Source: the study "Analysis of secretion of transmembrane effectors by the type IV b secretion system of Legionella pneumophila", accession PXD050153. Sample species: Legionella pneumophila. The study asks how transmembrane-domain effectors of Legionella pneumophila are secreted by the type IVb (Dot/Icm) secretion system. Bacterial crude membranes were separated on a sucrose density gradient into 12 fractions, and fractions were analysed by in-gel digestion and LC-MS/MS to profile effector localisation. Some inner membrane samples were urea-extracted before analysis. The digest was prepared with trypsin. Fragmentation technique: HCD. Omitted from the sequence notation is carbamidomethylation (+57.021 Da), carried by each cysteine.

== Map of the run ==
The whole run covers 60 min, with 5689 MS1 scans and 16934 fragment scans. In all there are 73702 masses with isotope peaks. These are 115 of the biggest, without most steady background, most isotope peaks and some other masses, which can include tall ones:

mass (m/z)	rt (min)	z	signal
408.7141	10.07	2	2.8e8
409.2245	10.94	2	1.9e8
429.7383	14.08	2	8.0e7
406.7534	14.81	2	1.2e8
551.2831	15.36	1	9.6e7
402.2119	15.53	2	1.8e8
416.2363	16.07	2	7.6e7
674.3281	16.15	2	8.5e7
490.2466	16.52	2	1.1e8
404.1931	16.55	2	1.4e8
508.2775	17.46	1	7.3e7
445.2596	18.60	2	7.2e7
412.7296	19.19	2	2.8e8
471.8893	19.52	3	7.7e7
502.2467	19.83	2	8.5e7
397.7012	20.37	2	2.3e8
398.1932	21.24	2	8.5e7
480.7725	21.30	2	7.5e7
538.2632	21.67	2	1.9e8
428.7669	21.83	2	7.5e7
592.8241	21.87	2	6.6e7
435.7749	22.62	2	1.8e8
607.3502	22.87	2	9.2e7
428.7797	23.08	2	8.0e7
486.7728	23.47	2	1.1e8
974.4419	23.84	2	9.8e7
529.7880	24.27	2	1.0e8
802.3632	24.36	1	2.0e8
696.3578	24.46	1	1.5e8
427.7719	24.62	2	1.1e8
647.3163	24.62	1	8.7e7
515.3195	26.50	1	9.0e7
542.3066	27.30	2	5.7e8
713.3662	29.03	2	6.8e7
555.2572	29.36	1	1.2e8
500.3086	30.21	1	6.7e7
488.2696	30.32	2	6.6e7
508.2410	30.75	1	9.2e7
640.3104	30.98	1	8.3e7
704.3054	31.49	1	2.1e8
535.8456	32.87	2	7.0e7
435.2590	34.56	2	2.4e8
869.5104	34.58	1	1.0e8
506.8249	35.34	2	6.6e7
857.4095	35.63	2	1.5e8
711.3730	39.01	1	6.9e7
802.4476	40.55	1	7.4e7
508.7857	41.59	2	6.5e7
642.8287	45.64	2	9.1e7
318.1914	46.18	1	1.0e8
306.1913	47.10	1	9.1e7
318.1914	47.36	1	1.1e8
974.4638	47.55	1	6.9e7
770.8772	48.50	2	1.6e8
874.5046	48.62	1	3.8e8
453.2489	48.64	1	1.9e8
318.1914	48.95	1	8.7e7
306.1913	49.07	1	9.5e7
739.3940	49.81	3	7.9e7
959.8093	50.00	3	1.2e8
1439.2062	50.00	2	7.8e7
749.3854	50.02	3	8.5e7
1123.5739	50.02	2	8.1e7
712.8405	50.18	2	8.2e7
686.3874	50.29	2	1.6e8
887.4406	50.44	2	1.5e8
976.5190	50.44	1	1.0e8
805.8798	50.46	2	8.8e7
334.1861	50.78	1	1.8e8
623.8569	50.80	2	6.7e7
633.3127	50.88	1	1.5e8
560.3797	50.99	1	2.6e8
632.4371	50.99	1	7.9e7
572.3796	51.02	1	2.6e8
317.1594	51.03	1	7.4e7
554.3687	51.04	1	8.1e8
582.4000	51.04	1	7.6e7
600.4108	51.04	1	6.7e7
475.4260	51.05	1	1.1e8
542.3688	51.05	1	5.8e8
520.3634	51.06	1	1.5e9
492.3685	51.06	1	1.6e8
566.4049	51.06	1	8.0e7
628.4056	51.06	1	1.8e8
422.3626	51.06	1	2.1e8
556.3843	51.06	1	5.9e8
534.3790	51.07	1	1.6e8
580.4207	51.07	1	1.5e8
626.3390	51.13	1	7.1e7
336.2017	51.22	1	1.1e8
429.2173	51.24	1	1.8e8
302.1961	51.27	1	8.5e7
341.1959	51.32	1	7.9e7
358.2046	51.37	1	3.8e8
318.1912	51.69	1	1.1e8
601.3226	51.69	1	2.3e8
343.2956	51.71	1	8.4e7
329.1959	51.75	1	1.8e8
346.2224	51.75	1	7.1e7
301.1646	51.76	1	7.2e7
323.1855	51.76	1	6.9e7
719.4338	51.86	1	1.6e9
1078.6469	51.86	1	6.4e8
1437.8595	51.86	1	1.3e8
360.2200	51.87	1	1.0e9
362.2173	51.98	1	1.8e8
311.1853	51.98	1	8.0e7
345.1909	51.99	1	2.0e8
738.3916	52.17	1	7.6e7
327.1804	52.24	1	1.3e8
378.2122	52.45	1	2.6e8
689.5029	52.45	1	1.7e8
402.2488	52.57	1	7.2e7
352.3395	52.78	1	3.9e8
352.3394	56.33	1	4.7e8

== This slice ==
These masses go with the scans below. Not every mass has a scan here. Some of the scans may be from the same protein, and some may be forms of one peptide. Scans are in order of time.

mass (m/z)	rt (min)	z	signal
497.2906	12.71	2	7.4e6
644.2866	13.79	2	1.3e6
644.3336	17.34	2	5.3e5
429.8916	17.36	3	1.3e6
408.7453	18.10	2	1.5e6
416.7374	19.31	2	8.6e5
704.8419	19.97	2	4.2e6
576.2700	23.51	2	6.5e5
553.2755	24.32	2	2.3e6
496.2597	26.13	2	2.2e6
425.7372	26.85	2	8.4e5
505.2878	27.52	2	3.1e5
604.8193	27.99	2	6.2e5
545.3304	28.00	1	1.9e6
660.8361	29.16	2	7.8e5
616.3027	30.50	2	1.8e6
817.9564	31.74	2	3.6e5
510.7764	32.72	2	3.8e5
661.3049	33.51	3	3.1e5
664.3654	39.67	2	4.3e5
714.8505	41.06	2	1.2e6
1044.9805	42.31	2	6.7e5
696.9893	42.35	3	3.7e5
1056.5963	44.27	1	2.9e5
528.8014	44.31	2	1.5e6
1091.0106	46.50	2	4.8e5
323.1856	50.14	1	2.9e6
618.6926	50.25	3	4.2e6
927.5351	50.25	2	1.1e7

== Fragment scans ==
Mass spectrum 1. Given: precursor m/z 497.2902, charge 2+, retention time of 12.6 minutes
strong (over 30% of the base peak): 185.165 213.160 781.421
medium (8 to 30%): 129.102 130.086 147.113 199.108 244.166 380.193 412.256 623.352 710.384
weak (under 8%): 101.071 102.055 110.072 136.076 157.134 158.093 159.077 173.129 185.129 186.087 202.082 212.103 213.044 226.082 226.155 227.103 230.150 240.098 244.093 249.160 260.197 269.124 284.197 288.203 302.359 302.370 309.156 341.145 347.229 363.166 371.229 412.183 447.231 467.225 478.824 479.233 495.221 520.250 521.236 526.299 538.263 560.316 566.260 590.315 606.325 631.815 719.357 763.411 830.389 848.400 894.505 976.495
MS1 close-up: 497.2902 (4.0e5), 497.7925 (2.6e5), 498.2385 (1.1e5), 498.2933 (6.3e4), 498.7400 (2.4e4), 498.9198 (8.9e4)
Likeliest peptide: VIASPNPAPK
Confidence: very high, 99%
Labelled peaks: 129.102 = y(1)-H2O; 130.086 = y(1)-NH3; 147.113 = y(1); 157.134 = internal IA-CO; 159.077 = internal AS; 185.129 = internal IA; 185.165 = a(2); 212.103 = internal PN; 213.160 = b(2); 226.155 = y(2)-H2O; 244.166 = y(2); 284.197 = b(3); 309.156 = internal PNP; 371.229 = b(4); 380.193 = internal PNPA; 412.256 = y(4); 526.299 = y(5); 606.325 = y(6)-NH3; 623.352 = y(6); 710.384 = y(7); 763.411 = y(8)-H2O; 781.421 = y(8); 894.505 = y(9)

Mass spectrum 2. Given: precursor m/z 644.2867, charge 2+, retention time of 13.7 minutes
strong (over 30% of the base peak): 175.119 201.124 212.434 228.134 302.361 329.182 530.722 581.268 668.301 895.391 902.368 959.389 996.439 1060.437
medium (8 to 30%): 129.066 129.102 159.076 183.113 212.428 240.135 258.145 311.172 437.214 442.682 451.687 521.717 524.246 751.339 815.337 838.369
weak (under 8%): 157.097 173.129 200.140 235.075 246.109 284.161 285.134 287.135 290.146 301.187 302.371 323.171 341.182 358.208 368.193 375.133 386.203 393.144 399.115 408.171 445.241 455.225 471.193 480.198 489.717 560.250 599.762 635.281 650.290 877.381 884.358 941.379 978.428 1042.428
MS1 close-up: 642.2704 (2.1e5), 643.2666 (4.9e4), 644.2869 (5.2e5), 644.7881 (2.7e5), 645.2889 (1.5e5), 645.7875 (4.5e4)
Likeliest peptide: AGVTGSM[Oxidation]SGSFDR
Confidence: very high, 99%
Labelled peaks: 129.066 = b(2); 129.102 = internal GV-CO; 157.097 = internal GV; 159.076 = internal TG; 173.129 = internal VT-CO; 175.119 = y(1); 183.113 = internal VT-H2O; 200.140 = a(3); 201.124 = internal VT; 228.134 = b(3); 235.075 = internal SM[Oxidation]; 240.135 = internal GVT-H2O; 246.109 = internal TGS; 258.145 = internal GVT; 290.146 = y(2); 301.187 = a(4); 311.172 = b(4)-H2O; 329.182 = b(4); 358.208 = a(5); 368.193 = b(5)-H2O; 386.203 = b(5); 393.144 = internal TGSM[Oxidation]; 408.171 = y(7)(2+); 437.214 = y(3); 442.682 = y(8)-H2O(2+); 451.687 = y(8)(2+); 455.225 = b(6)-H2O; 471.193 = y(9)-H2O(2+); 480.198 = y(9)(2+); 521.717 = y(10)-H2O(2+); 524.246 = y(4); 530.722 = y(10)(2+); 581.268 = y(5); 599.762 = y(12)-H2O(2+); 635.281 = p-H2O(2+); 650.290 = y(6)-H2O; 668.301 = y(6); 751.339 = y(7)-CH4SO; 815.337 = y(7); 838.369 = y(8)-CH4SO; 884.358 = y(8)-H2O; 895.391 = y(9)-CH4SO; 902.368 = y(8); 941.379 = y(9)-H2O; 959.389 = y(9); 996.439 = y(10)-CH4SO; 1042.428 = y(10)-H2O; 1060.437 = y(10)

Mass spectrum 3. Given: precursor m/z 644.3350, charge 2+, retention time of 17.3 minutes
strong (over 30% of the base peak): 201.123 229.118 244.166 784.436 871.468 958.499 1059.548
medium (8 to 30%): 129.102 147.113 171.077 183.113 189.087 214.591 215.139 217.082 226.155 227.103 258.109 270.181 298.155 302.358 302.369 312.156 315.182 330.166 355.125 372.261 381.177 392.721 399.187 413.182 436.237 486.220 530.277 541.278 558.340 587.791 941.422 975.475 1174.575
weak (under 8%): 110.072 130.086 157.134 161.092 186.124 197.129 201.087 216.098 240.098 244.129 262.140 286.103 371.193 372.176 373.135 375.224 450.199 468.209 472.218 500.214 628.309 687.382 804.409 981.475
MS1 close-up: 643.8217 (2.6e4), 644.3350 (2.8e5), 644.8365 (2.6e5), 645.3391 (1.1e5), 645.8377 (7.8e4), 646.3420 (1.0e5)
Likeliest peptide: LDTSSPEWKPK
Confidence: very high, 99%
Labelled peaks: 129.102 = y(1)-H2O; 130.086 = y(1)-NH3; 147.113 = y(1); 161.092 = internal TS-CO; 171.077 = internal TS-H2O; 189.087 = internal TS; 201.123 = a(2); 217.082 = internal DT; 226.155 = y(2)-H2O; 227.103 = internal PE; 229.118 = b(2); 244.166 = y(2); 312.156 = b(3)-H2O; 315.182 = internal WK; 330.166 = b(3); 372.261 = y(3); 392.721 = y(6)(2+); 399.187 = b(4)-H2O; 413.182 = internal PEW; 436.237 = y(7)(2+); 486.220 = b(5)-H2O; 500.214 = internal SPEW; 530.277 = y(9)(2+); 541.278 = internal PEWK; 558.340 = y(4); 587.791 = y(10)(2+); 687.382 = y(5); 784.436 = y(6); 871.468 = y(7); 958.499 = y(8); 1059.548 = y(9); 1174.575 = y(10)

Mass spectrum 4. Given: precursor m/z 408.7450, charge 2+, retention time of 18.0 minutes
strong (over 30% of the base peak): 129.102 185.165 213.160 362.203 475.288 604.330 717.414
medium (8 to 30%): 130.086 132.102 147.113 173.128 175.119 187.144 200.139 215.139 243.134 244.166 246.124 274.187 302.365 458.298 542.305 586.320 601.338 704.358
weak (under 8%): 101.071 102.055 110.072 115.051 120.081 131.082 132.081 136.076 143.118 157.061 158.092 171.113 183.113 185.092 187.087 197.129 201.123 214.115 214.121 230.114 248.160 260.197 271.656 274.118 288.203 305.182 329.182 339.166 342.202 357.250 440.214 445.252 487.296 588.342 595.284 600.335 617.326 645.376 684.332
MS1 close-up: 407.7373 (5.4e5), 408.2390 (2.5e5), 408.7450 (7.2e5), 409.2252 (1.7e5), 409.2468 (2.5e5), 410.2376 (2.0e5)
Likeliest peptide: VLEIGGTK
Confidence: very high, 99%
Labelled peaks: 102.055 = imm E; 115.051 = internal GG; 129.102 = y(1)-H2O; 130.086 = y(1)-NH3; 143.118 = internal IG-CO; 147.113 = y(1); 171.113 = internal IG; 185.165 = a(2); 213.160 = b(2); 215.139 = internal LE-CO; 243.134 = internal LE; 248.160 = y(2); 305.182 = y(3); 329.182 = internal IGGT; 342.202 = b(3); 362.203 = y(4); 475.288 = y(5); 586.320 = y(6)-H2O; 604.330 = y(6); 717.414 = y(7)

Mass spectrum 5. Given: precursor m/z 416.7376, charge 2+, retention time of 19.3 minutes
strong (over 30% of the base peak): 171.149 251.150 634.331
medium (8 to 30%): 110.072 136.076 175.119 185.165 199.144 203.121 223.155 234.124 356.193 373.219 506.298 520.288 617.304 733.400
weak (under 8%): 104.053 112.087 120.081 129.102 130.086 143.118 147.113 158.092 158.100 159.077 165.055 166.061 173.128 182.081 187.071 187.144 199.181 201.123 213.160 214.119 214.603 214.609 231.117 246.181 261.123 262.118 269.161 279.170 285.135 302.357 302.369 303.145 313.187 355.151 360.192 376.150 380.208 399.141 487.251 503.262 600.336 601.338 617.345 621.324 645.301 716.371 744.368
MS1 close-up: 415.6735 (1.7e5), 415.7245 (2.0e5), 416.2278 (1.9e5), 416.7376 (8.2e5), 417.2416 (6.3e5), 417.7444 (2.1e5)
Likeliest peptide: VVNFPTR
Confidence: very high, 99%
Labelled peaks: 112.087 = imm R-NH3; 120.081 = imm F; 158.092 = y(1)-NH3; 171.149 = a(2); 175.119 = y(1); 199.144 = b(2); 214.119 = internal VN; 234.124 = internal NF-CO; 262.118 = internal NF; 313.187 = b(3); 356.193 = y(3)-NH3; 373.219 = y(3); 503.262 = y(4)-NH3; 520.288 = y(4); 617.304 = y(5)-NH3; 634.331 = y(5); 716.371 = y(6)-NH3; 733.400 = y(6)

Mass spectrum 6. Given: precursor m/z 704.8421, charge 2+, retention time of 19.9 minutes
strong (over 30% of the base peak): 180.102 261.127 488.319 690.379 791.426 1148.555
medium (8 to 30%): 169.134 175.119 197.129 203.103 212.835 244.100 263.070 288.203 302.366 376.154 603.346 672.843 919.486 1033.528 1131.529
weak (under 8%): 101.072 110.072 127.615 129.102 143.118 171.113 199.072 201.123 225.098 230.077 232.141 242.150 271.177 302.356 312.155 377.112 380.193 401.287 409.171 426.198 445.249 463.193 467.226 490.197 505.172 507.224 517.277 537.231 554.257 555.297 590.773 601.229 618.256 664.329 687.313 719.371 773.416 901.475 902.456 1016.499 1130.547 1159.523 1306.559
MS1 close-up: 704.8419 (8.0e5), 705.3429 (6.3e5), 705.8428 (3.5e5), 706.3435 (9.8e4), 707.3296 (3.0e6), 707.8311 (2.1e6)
Likeliest peptide: LM[Oxidation]DNQTSDSLIR
Confidence: very high, 99%
Labelled peaks: 101.072 = imm Q; 175.119 = y(1); 197.129 = b(2)-CH4SO; 201.123 = internal SL; 230.077 = internal DN; 261.127 = b(2); 263.070 = internal M[Oxidation]D; 271.177 = y(2)-NH3; 288.203 = y(2); 312.155 = b(3)-CH4SO; 376.154 = b(3); 377.112 = internal M[Oxidation]DN; 401.287 = y(3); 426.198 = b(4)-CH4SO; 488.319 = y(4); 490.197 = b(4); 505.172 = internal M[Oxidation]DNQ; 554.257 = b(5)-CH4SO; 601.229 = b(5)-NH3; 603.346 = y(5); 618.256 = b(5); 672.843 = p-CH4SO(2+); 690.379 = y(6); 773.416 = y(7)-H2O; 791.426 = y(7); 901.475 = y(8)-H2O; 902.456 = y(8)-NH3; 919.486 = y(8); 1016.499 = y(9)-NH3; 1033.528 = y(9); 1130.547 = y(10)-H2O; 1131.529 = y(10)-NH3; 1148.555 = y(10)

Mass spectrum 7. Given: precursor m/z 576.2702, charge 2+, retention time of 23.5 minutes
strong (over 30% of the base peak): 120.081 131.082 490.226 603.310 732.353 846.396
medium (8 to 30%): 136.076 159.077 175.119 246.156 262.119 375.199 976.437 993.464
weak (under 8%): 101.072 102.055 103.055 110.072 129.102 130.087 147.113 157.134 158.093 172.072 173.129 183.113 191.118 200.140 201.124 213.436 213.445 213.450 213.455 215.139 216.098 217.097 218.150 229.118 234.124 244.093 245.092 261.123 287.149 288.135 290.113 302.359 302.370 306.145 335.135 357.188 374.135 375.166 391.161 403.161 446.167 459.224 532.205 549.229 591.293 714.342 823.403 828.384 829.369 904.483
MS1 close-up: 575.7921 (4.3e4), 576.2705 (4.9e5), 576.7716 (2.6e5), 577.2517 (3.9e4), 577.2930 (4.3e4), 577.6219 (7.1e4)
Likeliest peptide: SAFNELDEAR
Confidence: very high, 99%
Labelled peaks: 102.055 = imm E; 120.081 = imm F; 131.082 = a(2); 158.093 = y(1)-NH3; 159.077 = b(2); 175.119 = y(1); 201.124 = internal LD-CO; 216.098 = internal NE-CO; 229.118 = internal LD; 234.124 = internal FN-CO; 244.093 = internal NE; 246.156 = y(2); 262.119 = internal FN; 288.135 = b(3)-H2O; 306.145 = b(3); 357.188 = y(3)-H2O; 375.199 = y(3); 391.161 = internal FNE; 403.161 = b(4)-NH3; 490.226 = y(4); 532.205 = b(5)-NH3; 549.229 = b(5); 603.310 = y(5); 714.342 = y(6)-H2O; 732.353 = y(6); 828.384 = y(7)-H2O; 829.369 = y(7)-NH3; 846.396 = y(7); 976.437 = y(8)-NH3; 993.464 = y(8)

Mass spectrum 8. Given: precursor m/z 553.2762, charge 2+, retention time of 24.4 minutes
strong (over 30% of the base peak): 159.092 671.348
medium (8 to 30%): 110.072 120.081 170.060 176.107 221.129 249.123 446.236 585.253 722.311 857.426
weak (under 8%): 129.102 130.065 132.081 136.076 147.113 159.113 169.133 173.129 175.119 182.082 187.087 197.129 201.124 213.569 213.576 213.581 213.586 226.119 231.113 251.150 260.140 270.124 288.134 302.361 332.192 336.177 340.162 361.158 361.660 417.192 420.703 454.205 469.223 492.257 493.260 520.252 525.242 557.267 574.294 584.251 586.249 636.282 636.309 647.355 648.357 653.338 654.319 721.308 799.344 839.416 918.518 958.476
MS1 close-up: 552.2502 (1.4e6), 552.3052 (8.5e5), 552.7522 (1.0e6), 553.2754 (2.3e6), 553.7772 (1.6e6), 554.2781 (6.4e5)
Likeliest peptide: FTWPQNNAK
Confidence: very high, 99%
Labelled peaks: 120.081 = imm F; 129.102 = y(1)-H2O; 147.113 = y(1); 159.092 = imm W; 201.124 = y(2)-NH3; 221.129 = a(2); 226.119 = internal PQ; 231.113 = b(2)-H2O; 249.123 = b(2); 260.140 = internal TW-CO; 270.124 = internal TW-H2O; 288.134 = internal TW; 332.192 = y(3); 336.177 = y(6)(2+); 340.162 = internal PQN; 417.192 = b(3)-H2O; 420.703 = y(7)-NH3(2+); 446.236 = y(4); 454.205 = internal PQNN; 525.242 = internal PQNNA; 557.267 = y(5)-NH3; 574.294 = y(5); 654.319 = y(6)-NH3; 671.348 = y(6); 857.426 = y(7); 958.476 = y(8)

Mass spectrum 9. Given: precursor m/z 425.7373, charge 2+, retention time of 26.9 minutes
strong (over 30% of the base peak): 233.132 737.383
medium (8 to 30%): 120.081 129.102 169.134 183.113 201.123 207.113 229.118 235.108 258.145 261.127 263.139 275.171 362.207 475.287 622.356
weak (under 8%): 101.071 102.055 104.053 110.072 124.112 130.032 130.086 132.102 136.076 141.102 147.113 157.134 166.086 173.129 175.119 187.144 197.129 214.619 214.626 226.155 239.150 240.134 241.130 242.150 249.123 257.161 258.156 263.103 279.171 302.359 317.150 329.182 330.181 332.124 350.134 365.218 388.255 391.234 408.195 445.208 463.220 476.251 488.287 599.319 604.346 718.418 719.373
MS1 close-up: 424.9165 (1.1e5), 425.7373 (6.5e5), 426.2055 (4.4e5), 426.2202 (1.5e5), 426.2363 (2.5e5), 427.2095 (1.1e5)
Likeliest peptide: IDFSLQK
Confidence: very high, 99%
Labelled peaks: 101.071 = imm Q; 120.081 = imm F; 129.102 = y(1)-H2O; 130.086 = y(1)-NH3; 147.113 = y(1); 201.123 = a(2); 229.118 = b(2); 257.161 = y(2)-H2O; 258.145 = y(2)-NH3; 275.171 = y(2); 329.182 = internal SLQ; 332.124 = internal DFS-H2O; 350.134 = internal DFS; 388.255 = y(3); 445.208 = b(4)-H2O; 463.220 = b(4); 475.287 = y(4); 476.251 = internal FSLQ; 604.346 = y(5)-H2O; 622.356 = y(5); 719.373 = y(6)-H2O; 737.383 = y(6)

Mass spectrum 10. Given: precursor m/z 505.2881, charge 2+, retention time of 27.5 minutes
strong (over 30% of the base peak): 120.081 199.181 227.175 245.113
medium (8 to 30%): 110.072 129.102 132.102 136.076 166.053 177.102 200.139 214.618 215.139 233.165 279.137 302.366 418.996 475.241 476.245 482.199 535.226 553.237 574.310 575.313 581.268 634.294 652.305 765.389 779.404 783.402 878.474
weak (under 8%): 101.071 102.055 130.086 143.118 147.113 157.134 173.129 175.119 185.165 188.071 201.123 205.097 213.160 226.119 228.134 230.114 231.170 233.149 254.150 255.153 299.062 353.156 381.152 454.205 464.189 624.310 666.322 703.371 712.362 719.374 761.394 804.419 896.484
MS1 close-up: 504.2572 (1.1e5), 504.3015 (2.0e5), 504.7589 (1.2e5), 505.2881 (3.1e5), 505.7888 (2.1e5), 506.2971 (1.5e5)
Likeliest peptide: LLAGDHTAVL
Confidence: very high, 99%
Labelled peaks: 110.072 = imm H; 132.102 = y(1); 199.181 = a(2); 213.160 = y(2)-H2O; 227.175 = b(2); 231.170 = y(2); 381.152 = internal AGDH; 712.362 = y(7); 761.394 = b(8)-H2O; 765.389 = y(8)-H2O; 779.404 = b(8); 783.402 = y(8); 878.474 = b(9); 896.484 = y(9)

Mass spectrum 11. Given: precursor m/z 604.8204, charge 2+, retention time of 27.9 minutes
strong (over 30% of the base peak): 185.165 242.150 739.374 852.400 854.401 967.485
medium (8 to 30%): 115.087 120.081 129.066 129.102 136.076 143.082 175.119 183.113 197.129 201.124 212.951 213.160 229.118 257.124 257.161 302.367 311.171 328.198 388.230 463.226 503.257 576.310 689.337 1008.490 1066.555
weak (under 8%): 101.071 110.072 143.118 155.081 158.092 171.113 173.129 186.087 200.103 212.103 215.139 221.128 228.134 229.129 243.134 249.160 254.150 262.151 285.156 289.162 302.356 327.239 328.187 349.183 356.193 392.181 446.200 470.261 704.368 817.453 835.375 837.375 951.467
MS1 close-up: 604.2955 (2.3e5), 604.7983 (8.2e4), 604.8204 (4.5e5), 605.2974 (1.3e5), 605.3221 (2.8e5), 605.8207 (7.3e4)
Likeliest peptide: AAVIDYINSSR
Confidence: very high, 99%
Labelled peaks: 115.087 = a(2); 136.076 = imm Y; 143.082 = b(2); 143.118 = internal AV-CO; 158.092 = y(1)-NH3; 171.113 = internal AV; 175.119 = y(1); 185.165 = internal VI-CO; 201.124 = internal ID-CO; 213.160 = internal VI; 228.134 = internal IN; 229.118 = internal ID; 242.150 = b(3); 262.151 = y(2); 328.187 = internal VID; 349.183 = y(3); 392.181 = internal IDY; 446.200 = y(4)-NH3; 463.226 = y(4); 470.261 = b(5); 576.310 = y(5); 739.374 = y(6); 837.375 = y(7)-NH3; 854.401 = y(7); 967.485 = y(8); 1066.555 = y(9)

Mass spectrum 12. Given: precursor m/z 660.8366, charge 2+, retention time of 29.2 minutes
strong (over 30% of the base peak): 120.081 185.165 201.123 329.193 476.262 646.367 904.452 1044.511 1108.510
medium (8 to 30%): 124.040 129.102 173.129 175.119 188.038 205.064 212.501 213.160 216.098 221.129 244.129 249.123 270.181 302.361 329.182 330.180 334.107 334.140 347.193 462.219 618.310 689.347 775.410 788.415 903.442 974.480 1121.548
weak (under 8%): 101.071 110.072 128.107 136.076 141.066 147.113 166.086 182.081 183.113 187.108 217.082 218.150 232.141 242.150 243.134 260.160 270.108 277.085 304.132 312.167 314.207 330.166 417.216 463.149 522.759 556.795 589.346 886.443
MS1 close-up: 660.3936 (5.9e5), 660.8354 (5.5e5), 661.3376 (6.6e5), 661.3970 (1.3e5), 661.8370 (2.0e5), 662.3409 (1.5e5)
Likeliest peptide: LVGM[Oxidation]EEGIFPGR
Confidence: very high, 99%
Labelled peaks: 120.081 = imm F; 175.119 = y(1); 185.165 = a(2); 205.064 = internal GM[Oxidation]; 213.160 = b(2); 232.141 = y(2); 270.181 = b(3); 277.085 = internal M[Oxidation]E; 304.132 = internal VGM[Oxidation]; 312.167 = y(3)-NH3; 329.193 = y(3); 334.107 = internal GM[Oxidation]E; 417.216 = b(4); 463.149 = internal GM[Oxidation]EE; 476.262 = y(4); 589.346 = y(5); 646.367 = y(6); 775.410 = y(7); 886.443 = y(8)-H2O; 904.452 = y(8); 1044.511 = y(10)-CH4SO; 1108.510 = y(10)

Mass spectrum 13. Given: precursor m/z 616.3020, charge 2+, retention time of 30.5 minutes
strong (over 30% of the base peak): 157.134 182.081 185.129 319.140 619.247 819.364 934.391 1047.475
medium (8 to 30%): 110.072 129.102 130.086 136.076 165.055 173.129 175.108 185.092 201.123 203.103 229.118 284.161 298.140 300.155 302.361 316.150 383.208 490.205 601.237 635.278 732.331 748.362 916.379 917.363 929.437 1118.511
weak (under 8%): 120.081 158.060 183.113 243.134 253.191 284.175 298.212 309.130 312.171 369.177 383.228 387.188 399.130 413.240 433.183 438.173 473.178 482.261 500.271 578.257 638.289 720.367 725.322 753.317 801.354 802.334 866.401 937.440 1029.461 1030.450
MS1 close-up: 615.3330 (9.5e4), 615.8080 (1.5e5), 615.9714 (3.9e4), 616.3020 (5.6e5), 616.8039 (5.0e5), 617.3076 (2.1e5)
Likeliest peptide: LALDSIEGNHY
Confidence: very high, 99%
Labelled peaks: 110.072 = imm H; 136.076 = imm Y; 157.134 = a(2); 173.129 = internal SI-CO; 182.081 = y(1); 183.113 = internal SI-H2O; 185.129 = b(2); 201.123 = internal SI; 229.118 = internal LD; 243.134 = internal IE; 298.140 = internal LDS-H2O; 298.212 = b(3); 300.155 = internal ALD; 309.130 = internal GNH; 316.150 = internal LDS; 319.140 = y(2); 387.188 = internal ALDS; 413.240 = b(4); 433.183 = y(3); 438.173 = internal EGNH; 473.178 = y(4)-NH3; 482.261 = b(5)-H2O; 490.205 = y(4); 500.271 = b(5); 601.237 = y(5)-H2O; 619.247 = y(5); 732.331 = y(6); 801.354 = y(7)-H2O; 802.334 = y(7)-NH3; 819.364 = y(7); 916.379 = y(8)-H2O; 917.363 = y(8)-NH3; 934.391 = y(8); 1029.461 = y(9)-H2O; 1030.450 = y(9)-NH3; 1047.475 = y(9); 1118.511 = y(10)

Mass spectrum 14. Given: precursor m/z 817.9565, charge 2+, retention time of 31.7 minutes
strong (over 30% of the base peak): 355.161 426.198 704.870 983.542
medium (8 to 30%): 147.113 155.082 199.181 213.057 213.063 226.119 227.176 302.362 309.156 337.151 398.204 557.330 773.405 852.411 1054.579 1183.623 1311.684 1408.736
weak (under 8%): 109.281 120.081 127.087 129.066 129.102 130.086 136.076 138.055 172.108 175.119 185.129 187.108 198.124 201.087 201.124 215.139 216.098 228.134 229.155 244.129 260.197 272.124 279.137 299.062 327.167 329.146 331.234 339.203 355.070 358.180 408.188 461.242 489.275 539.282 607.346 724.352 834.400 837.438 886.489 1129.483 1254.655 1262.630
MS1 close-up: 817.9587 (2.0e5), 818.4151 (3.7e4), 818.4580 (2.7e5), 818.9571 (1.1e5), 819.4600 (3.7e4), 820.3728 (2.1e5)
Likeliest peptide: ILPGAEAPLSEPEAIK
Confidence: very high, 99%
Labelled peaks: 127.087 = internal PG-CO; 129.066 = internal GA; 129.102 = y(1)-H2O; 130.086 = y(1)-NH3; 147.113 = y(1); 155.082 = internal PG; 185.129 = internal AI; 199.181 = a(2); 201.087 = internal AE; 201.124 = internal LS; 226.119 = internal PGA; 227.176 = b(2); 260.197 = y(2); 272.124 = internal AEA; 329.146 = internal GAEA; 331.234 = y(3); 339.203 = internal LPGA; 355.161 = internal PGAE; 426.198 = internal PGAEA; 557.330 = y(5); 704.870 = y(14)(2+); 773.405 = y(7); 886.489 = y(8); 983.542 = y(9); 1054.579 = y(10); 1183.623 = y(11); 1254.655 = y(12); 1311.684 = y(13); 1408.736 = y(14)

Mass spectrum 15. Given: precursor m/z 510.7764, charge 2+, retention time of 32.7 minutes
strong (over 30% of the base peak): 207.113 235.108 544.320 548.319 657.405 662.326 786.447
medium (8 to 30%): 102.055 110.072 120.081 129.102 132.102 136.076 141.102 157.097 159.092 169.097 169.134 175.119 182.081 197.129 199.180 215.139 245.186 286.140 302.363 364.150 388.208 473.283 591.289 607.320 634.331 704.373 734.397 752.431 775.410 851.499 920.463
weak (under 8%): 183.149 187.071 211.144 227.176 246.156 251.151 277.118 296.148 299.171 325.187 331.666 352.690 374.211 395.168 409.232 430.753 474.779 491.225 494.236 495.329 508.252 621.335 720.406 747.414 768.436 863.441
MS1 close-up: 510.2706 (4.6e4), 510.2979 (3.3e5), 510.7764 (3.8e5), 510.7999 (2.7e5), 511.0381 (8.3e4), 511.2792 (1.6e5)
Likeliest peptide: SFEIANLAR
Confidence: very high, 99%
Labelled peaks: 102.055 = imm E; 120.081 = imm F; 175.119 = y(1); 207.113 = a(2); 235.108 = b(2); 246.156 = y(2); 299.171 = internal IAN; 364.150 = b(3); 473.283 = y(4); 544.320 = y(5); 657.405 = y(6); 768.436 = y(7)-H2O; 786.447 = y(7)

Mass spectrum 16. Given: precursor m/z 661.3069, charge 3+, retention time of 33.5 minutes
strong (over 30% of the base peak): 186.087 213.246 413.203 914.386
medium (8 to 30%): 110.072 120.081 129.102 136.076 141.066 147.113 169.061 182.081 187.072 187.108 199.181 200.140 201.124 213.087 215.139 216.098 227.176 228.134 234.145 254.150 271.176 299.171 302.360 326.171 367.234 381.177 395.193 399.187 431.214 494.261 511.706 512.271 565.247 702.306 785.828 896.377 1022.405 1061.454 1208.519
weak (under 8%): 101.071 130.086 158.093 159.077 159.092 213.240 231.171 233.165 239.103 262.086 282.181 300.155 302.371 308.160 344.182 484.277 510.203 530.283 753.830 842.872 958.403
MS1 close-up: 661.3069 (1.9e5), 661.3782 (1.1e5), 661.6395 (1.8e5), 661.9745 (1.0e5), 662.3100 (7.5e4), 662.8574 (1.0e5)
Likeliest peptide: ANIITNM[Oxidation]FFPDHSDESK
Confidence: very high, 99%
Labelled peaks: 110.072 = imm H; 120.081 = imm F; 129.102 = y(1)-H2O; 130.086 = y(1)-NH3; 147.113 = y(1); 158.093 = a(2); 169.061 = b(2)-NH3; 186.087 = b(2); 234.145 = y(2); 271.176 = a(3); 299.171 = b(3); 510.203 = internal TNM[Oxidation]F; 565.247 = y(5); 702.306 = y(6); 753.830 = y(13)-CH4SO(2+); 785.828 = y(13)(2+); 896.377 = y(8)-H2O; 914.386 = y(8); 1061.454 = y(9); 1208.519 = y(10)

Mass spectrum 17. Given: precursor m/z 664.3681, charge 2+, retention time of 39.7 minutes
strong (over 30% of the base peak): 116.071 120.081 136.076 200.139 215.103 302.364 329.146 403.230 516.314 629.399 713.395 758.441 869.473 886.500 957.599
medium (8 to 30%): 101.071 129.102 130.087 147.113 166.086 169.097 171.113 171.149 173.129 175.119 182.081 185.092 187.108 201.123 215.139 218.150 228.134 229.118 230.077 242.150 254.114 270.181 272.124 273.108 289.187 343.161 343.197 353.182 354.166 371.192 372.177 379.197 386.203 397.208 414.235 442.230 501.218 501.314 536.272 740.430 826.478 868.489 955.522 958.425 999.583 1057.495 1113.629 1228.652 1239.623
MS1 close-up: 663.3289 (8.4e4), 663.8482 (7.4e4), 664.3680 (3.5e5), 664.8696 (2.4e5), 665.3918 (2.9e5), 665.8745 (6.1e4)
Likeliest peptide: VDNLQELINAAK
Confidence: very high, 99%
Labelled peaks: 101.071 = imm Q; 129.102 = y(1)-H2O; 130.087 = y(1)-NH3; 147.113 = y(1); 187.108 = a(2); 200.139 = y(2)-H2O; 201.123 = y(2)-NH3; 215.103 = b(2); 218.150 = y(2); 228.134 = internal NL; 230.077 = internal DN; 242.150 = internal LQ; 289.187 = y(3); 329.146 = b(3); 343.161 = internal DNL; 353.182 = internal LQE-H2O; 371.192 = internal LQE; 386.203 = y(4)-NH3; 403.230 = y(4); 414.235 = a(4); 442.230 = b(4); 516.314 = y(5); 629.399 = y(6); 740.430 = y(7)-H2O; 758.441 = y(7); 868.489 = y(8)-H2O; 869.473 = y(8)-NH3; 886.500 = y(8); 999.583 = y(9); 1113.629 = y(10); 1228.652 = y(11)

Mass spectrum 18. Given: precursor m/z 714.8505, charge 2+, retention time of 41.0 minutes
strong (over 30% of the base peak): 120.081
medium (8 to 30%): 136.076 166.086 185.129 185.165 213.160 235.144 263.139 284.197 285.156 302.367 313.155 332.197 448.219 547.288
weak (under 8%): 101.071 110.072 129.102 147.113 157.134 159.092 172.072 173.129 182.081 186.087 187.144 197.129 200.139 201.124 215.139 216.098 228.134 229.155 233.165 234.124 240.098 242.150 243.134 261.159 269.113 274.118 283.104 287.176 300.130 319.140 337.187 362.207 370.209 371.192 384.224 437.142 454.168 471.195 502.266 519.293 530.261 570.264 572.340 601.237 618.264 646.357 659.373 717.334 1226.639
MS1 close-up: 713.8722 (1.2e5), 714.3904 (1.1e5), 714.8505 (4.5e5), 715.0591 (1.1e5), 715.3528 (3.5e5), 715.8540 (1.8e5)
Likeliest peptide: YVGQVVGNQGNFF
Confidence: very high, 99%
Labelled peaks: 101.071 = imm Q; 120.081 = imm F; 136.076 = imm Y; 166.086 = y(1); 172.072 = internal GN; 186.087 = internal GQ; 200.139 = internal QV-CO; 228.134 = internal QV; 235.144 = a(2); 263.139 = b(2); 285.156 = internal VGQ; 300.130 = internal GNQ; 313.155 = y(2); 319.140 = internal GNF; 370.209 = internal VVGN; 384.224 = internal VGQV; 448.219 = b(4); 519.293 = a(5); 530.261 = b(5)-NH3; 547.288 = b(5); 646.357 = b(6)

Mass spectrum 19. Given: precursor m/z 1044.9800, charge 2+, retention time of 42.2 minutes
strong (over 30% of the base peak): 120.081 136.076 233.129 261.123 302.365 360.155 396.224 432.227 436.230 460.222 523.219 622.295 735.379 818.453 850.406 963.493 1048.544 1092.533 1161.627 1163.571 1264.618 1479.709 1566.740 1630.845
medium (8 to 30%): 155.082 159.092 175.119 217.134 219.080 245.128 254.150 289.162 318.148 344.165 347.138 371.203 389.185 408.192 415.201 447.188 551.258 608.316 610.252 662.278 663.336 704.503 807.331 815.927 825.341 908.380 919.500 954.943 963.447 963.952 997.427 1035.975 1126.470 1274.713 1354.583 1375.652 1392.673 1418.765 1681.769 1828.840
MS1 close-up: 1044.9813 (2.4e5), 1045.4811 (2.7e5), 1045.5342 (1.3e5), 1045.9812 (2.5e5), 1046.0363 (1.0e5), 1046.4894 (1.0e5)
Likeliest peptide: YPFDSSQTAEIDIADFNR
Confidence: very high, 99%
Labelled peaks: 120.081 = imm F; 136.076 = imm Y; 175.119 = y(1); 217.134 = internal PF-CO; 233.129 = a(2); 245.128 = internal PF; 261.123 = b(2); 289.162 = y(2); 360.155 = internal PFD; 408.192 = b(3); 436.230 = y(3); 447.188 = internal PFDS; 523.219 = b(4); 551.258 = y(4); 610.252 = b(5); 622.295 = y(5); 662.278 = internal PFDSSQ; 735.379 = y(6); 807.331 = b(7)-H2O; 825.341 = b(7); 850.406 = y(7); 908.380 = b(8)-H2O; 954.943 = y(17)-NH3(2+); 963.447 = y(17)(2+); 963.493 = y(8); 963.952 = y(17)(2+) iso1; 997.427 = b(9); 1035.975 = p-H2O(2+); 1092.533 = y(9); 1126.470 = b(10); 1163.571 = y(10); 1264.618 = y(11); 1354.583 = b(12); 1375.652 = y(12)-NH3; 1392.673 = y(12); 1479.709 = y(13); 1566.740 = y(14); 1681.769 = y(15); 1828.840 = y(16)

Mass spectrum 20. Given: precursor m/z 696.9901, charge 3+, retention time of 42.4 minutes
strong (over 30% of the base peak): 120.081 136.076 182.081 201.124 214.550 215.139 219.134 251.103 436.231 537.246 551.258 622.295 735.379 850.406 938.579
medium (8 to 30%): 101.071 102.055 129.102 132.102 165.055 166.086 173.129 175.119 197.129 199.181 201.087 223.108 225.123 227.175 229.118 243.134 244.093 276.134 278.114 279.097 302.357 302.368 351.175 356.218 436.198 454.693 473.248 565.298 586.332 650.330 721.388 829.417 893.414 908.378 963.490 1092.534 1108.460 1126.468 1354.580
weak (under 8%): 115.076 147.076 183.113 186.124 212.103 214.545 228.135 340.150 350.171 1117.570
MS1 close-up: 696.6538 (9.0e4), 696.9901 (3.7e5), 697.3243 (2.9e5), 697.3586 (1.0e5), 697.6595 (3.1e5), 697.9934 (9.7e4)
Same neutral mass as scan 19, in a different charge state and at about the same time. Shared peaks include scan 19's y(1), y(3), y(4), y(5), y(6), y(7), y(8) and y(9).
Likeliest peptide: YPFDSSQTAEIDIADFNR
Confidence: high, 90%
Labelled peaks: 101.071 = imm Q; 102.055 = imm E; 120.081 = imm F; 136.076 = imm Y; 175.119 = y(1); 201.087 = internal AE; 201.124 = internal ID-CO; 215.139 = internal EI-CO; 225.123 = internal EI-H2O; 229.118 = internal ID; 243.134 = internal EI; 276.134 = y(4)(2+); 436.231 = y(3); 473.248 = y(8)-H2O(2+); 551.258 = y(4); 622.295 = y(5); 735.379 = y(6); 850.406 = y(7); 908.378 = b(8)-H2O; 963.490 = y(8); 1092.534 = y(9); 1108.460 = b(10)-H2O; 1126.468 = b(10); 1354.580 = b(12)

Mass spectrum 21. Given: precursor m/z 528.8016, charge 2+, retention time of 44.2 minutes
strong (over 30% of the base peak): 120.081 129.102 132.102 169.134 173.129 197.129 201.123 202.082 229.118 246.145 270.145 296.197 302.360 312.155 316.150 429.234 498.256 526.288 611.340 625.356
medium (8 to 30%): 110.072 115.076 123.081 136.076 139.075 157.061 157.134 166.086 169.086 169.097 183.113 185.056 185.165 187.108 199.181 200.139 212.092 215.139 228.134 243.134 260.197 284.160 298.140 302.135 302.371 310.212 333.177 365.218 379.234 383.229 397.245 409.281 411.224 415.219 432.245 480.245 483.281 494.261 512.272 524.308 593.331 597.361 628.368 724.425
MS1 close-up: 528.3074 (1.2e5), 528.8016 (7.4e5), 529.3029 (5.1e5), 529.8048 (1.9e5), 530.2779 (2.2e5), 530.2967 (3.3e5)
Likeliest peptide: ISLDPVVSNL
Confidence: very high, 99%
Labelled peaks: 132.102 = y(1); 169.097 = internal VS-H2O; 169.134 = internal PV-CO; 173.129 = a(2); 183.113 = b(2)-H2O; 187.108 = internal VS; 197.129 = internal PV; 201.123 = b(2); 202.082 = internal SN; 228.134 = y(2)-H2O; 229.118 = y(2)-NH3; 246.145 = y(2); 296.197 = b(3)-H2O; 312.155 = internal DPV; 316.150 = y(3)-NH3; 333.177 = y(3); 383.229 = internal PVVS; 411.224 = b(4)-H2O; 415.219 = y(4)-NH3; 429.234 = b(4); 432.245 = y(4); 526.288 = b(5); 597.361 = a(6); 611.340 = y(6)-NH3; 625.356 = b(6); 628.368 = y(6); 724.425 = b(7)

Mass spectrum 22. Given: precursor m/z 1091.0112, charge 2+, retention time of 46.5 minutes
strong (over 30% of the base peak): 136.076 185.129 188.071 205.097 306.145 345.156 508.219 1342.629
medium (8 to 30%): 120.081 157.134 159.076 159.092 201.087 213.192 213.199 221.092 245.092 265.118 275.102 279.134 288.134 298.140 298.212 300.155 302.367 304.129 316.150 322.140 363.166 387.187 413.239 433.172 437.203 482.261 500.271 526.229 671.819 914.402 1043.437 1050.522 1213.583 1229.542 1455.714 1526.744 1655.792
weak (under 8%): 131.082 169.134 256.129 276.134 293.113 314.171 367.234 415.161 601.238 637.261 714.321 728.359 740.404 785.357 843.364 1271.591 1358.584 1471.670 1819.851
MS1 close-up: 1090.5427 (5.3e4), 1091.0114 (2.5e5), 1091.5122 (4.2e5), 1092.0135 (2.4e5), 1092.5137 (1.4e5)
Against scan 13, this peptide measures about 949.42 Da heavier. Shared peaks include that scan's b(2), b(3), b(4) and b(5).
Likeliest peptide: LALDSIEGNHYELAEYGTW
Confidence: very high, 99%
Labelled peaks: 131.082 = internal GT-CO; 136.076 = imm Y; 157.134 = a(2); 159.076 = internal GT; 159.092 = imm W; 185.129 = b(2); 201.087 = internal AE; 205.097 = y(1); 221.092 = internal YG; 265.118 = internal YE-CO; 275.102 = internal YE-H2O; 288.134 = y(2)-H2O; 293.113 = internal YE; 298.140 = internal LDS-H2O; 298.212 = b(3); 300.155 = internal ALD; 304.129 = internal YGT-H2O; 306.145 = y(2); 314.171 = internal ELA; 316.150 = internal LDS; 322.140 = internal YGT; 345.156 = y(3)-H2O; 363.166 = y(3); 387.187 = internal ALDS; 413.239 = b(4); 482.261 = b(5)-H2O; 500.271 = b(5); 508.219 = y(4)-H2O; 526.229 = y(4); 637.261 = y(5)-H2O; 671.819 = b(12)(2+); 728.359 = b(13)(2+); 1050.522 = b(10); 1213.583 = b(11); 1342.629 = b(12); 1455.714 = b(13); 1526.744 = b(14); 1655.792 = b(15)

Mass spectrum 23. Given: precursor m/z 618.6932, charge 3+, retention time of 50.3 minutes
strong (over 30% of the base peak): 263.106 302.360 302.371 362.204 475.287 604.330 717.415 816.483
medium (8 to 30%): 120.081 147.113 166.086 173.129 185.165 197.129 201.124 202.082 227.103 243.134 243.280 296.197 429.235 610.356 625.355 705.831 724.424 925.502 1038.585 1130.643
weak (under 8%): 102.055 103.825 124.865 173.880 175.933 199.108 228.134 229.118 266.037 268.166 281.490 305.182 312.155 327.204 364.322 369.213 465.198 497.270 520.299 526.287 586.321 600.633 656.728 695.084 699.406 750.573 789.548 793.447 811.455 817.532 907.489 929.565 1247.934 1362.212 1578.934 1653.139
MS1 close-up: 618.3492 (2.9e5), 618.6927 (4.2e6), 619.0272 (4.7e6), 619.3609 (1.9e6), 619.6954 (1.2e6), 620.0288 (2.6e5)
Against scan 21, the neutral mass is about 797.47 Da heavier. The peaks in common include scan 21's b(2), b(4), b(5), b(6) and b(7). Shifted by that mass: that scan's y(1) to 929.565 (y(9) here), y(3) to 1130.643 (y(11) here).
Likeliest peptide: ISLDPVVSNLVLEIGGTK
Confidence: very high, 99%
Labelled peaks: 102.055 = imm E; 147.113 = y(1); 173.129 = a(2); 197.129 = internal PV; 201.124 = b(2); 202.082 = internal SN; 228.134 = internal NL; 229.118 = internal LD; 243.134 = internal LE; 296.197 = b(3)-H2O; 305.182 = y(3); 312.155 = internal DPV; 327.204 = internal NLV; 362.204 = y(4); 429.235 = b(4); 475.287 = y(5); 497.270 = internal PVVSN; 526.287 = b(5); 586.321 = y(6)-H2O; 604.330 = y(6); 610.356 = internal PVVSNL; 625.355 = b(6); 699.406 = y(7)-H2O; 717.415 = y(7); 724.424 = b(7); 793.447 = b(8)-H2O; 811.455 = b(8); 816.483 = y(8); 907.489 = b(9)-H2O; 925.502 = b(9); 929.565 = y(9); 1038.585 = b(10); 1130.643 = y(11)

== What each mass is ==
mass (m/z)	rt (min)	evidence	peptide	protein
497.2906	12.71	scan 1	VIASPNPAPK	Cytochrome c type biogenesis protein CycH (A0A128KZU2)
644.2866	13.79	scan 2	AGVTGSM[Oxidation]SGSFDR	Cytochrome c type biogenesis protein CycH (A0A128KZU2)
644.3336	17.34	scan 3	LDTSSPEWKPK	icmF
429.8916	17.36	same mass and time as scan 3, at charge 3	LDTSSPEWKPK	icmF
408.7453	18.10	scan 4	VLEIGGTK	icmF
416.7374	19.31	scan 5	VVNFPTR	uvrD
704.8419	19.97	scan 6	LM[Oxidation]DNQTSDSLIR	icmF
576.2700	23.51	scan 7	SAFNELDEAR	uvrD
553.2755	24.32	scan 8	FTWPQNNAK	icmF
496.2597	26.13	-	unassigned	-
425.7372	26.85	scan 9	IDFSLQK	icmF
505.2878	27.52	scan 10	LLAGDHTAVL	uvrD
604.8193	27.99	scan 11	AAVIDYINSSR	Type IV pilus twitching motility protein PilT (A0A130WW17)
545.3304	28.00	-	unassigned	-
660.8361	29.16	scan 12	LVGM[Oxidation]EEGIFPGR	uvrD
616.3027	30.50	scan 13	LALDSIEGNHY	icmF
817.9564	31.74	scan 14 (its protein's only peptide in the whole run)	ILPGAEAPLSEPEAIK	Threonylcarbamoyl-AMP synthase (A0A2S6F8U8) (rests on one peptide)
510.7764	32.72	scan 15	SFEIANLAR	Type IV pilus twitching motility protein PilT (A0A130WW17)
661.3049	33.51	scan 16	ANIITNM[Oxidation]FFPDHSDESK	icmF
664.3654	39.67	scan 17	VDNLQELINAAK	uvrD
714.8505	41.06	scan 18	YVGQVVGNQGNFF	Cytochrome c type biogenesis protein CycH (A0A128KZU2)
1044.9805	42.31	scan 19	YPFDSSQTAEIDIADFNR	icmF
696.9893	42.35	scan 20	YPFDSSQTAEIDIADFNR	icmF
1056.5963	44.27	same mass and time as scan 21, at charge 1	ISLDPVVSNL	icmF
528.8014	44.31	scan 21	ISLDPVVSNL	icmF
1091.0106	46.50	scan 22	LALDSIEGNHYELAEYGTW	icmF
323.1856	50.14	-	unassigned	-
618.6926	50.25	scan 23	ISLDPVVSNLVLEIGGTK	icmF
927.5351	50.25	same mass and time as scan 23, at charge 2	ISLDPVVSNLVLEIGGTK	icmF

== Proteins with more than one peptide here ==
- Scans 1, 2 and 18: 3 peptides of Cytochrome c type biogenesis protein CycH (JBK99_10270, A0A128KZU2). These scans cover residues 29-38, 42-54 and 91-103 of its 134 residues.
- Scans 3, 4, 6, 8, 9, 13, 16, 19, 20, 21, 22 and 23: 11 peptides of IcmF protein (icmF, O54529). These scans cover residues 765-782, 802-812 and 832-913 of its 973 residues.
- Scans 5, 7, 10, 12 and 17: 5 peptides of DNA 3'-5' helicase (uvrD, A0A128ZXL9). These scans cover residues 235-244, 322-331, 410-416, 506-517 and 573-584 of its 721 residues.
- Scans 11 and 15: 2 peptides of Type IV pilus twitching motility protein PilT (JBJ86_13080, A0A130WW17). These scans cover residues 72-80 and 141-151 of its 344 residues.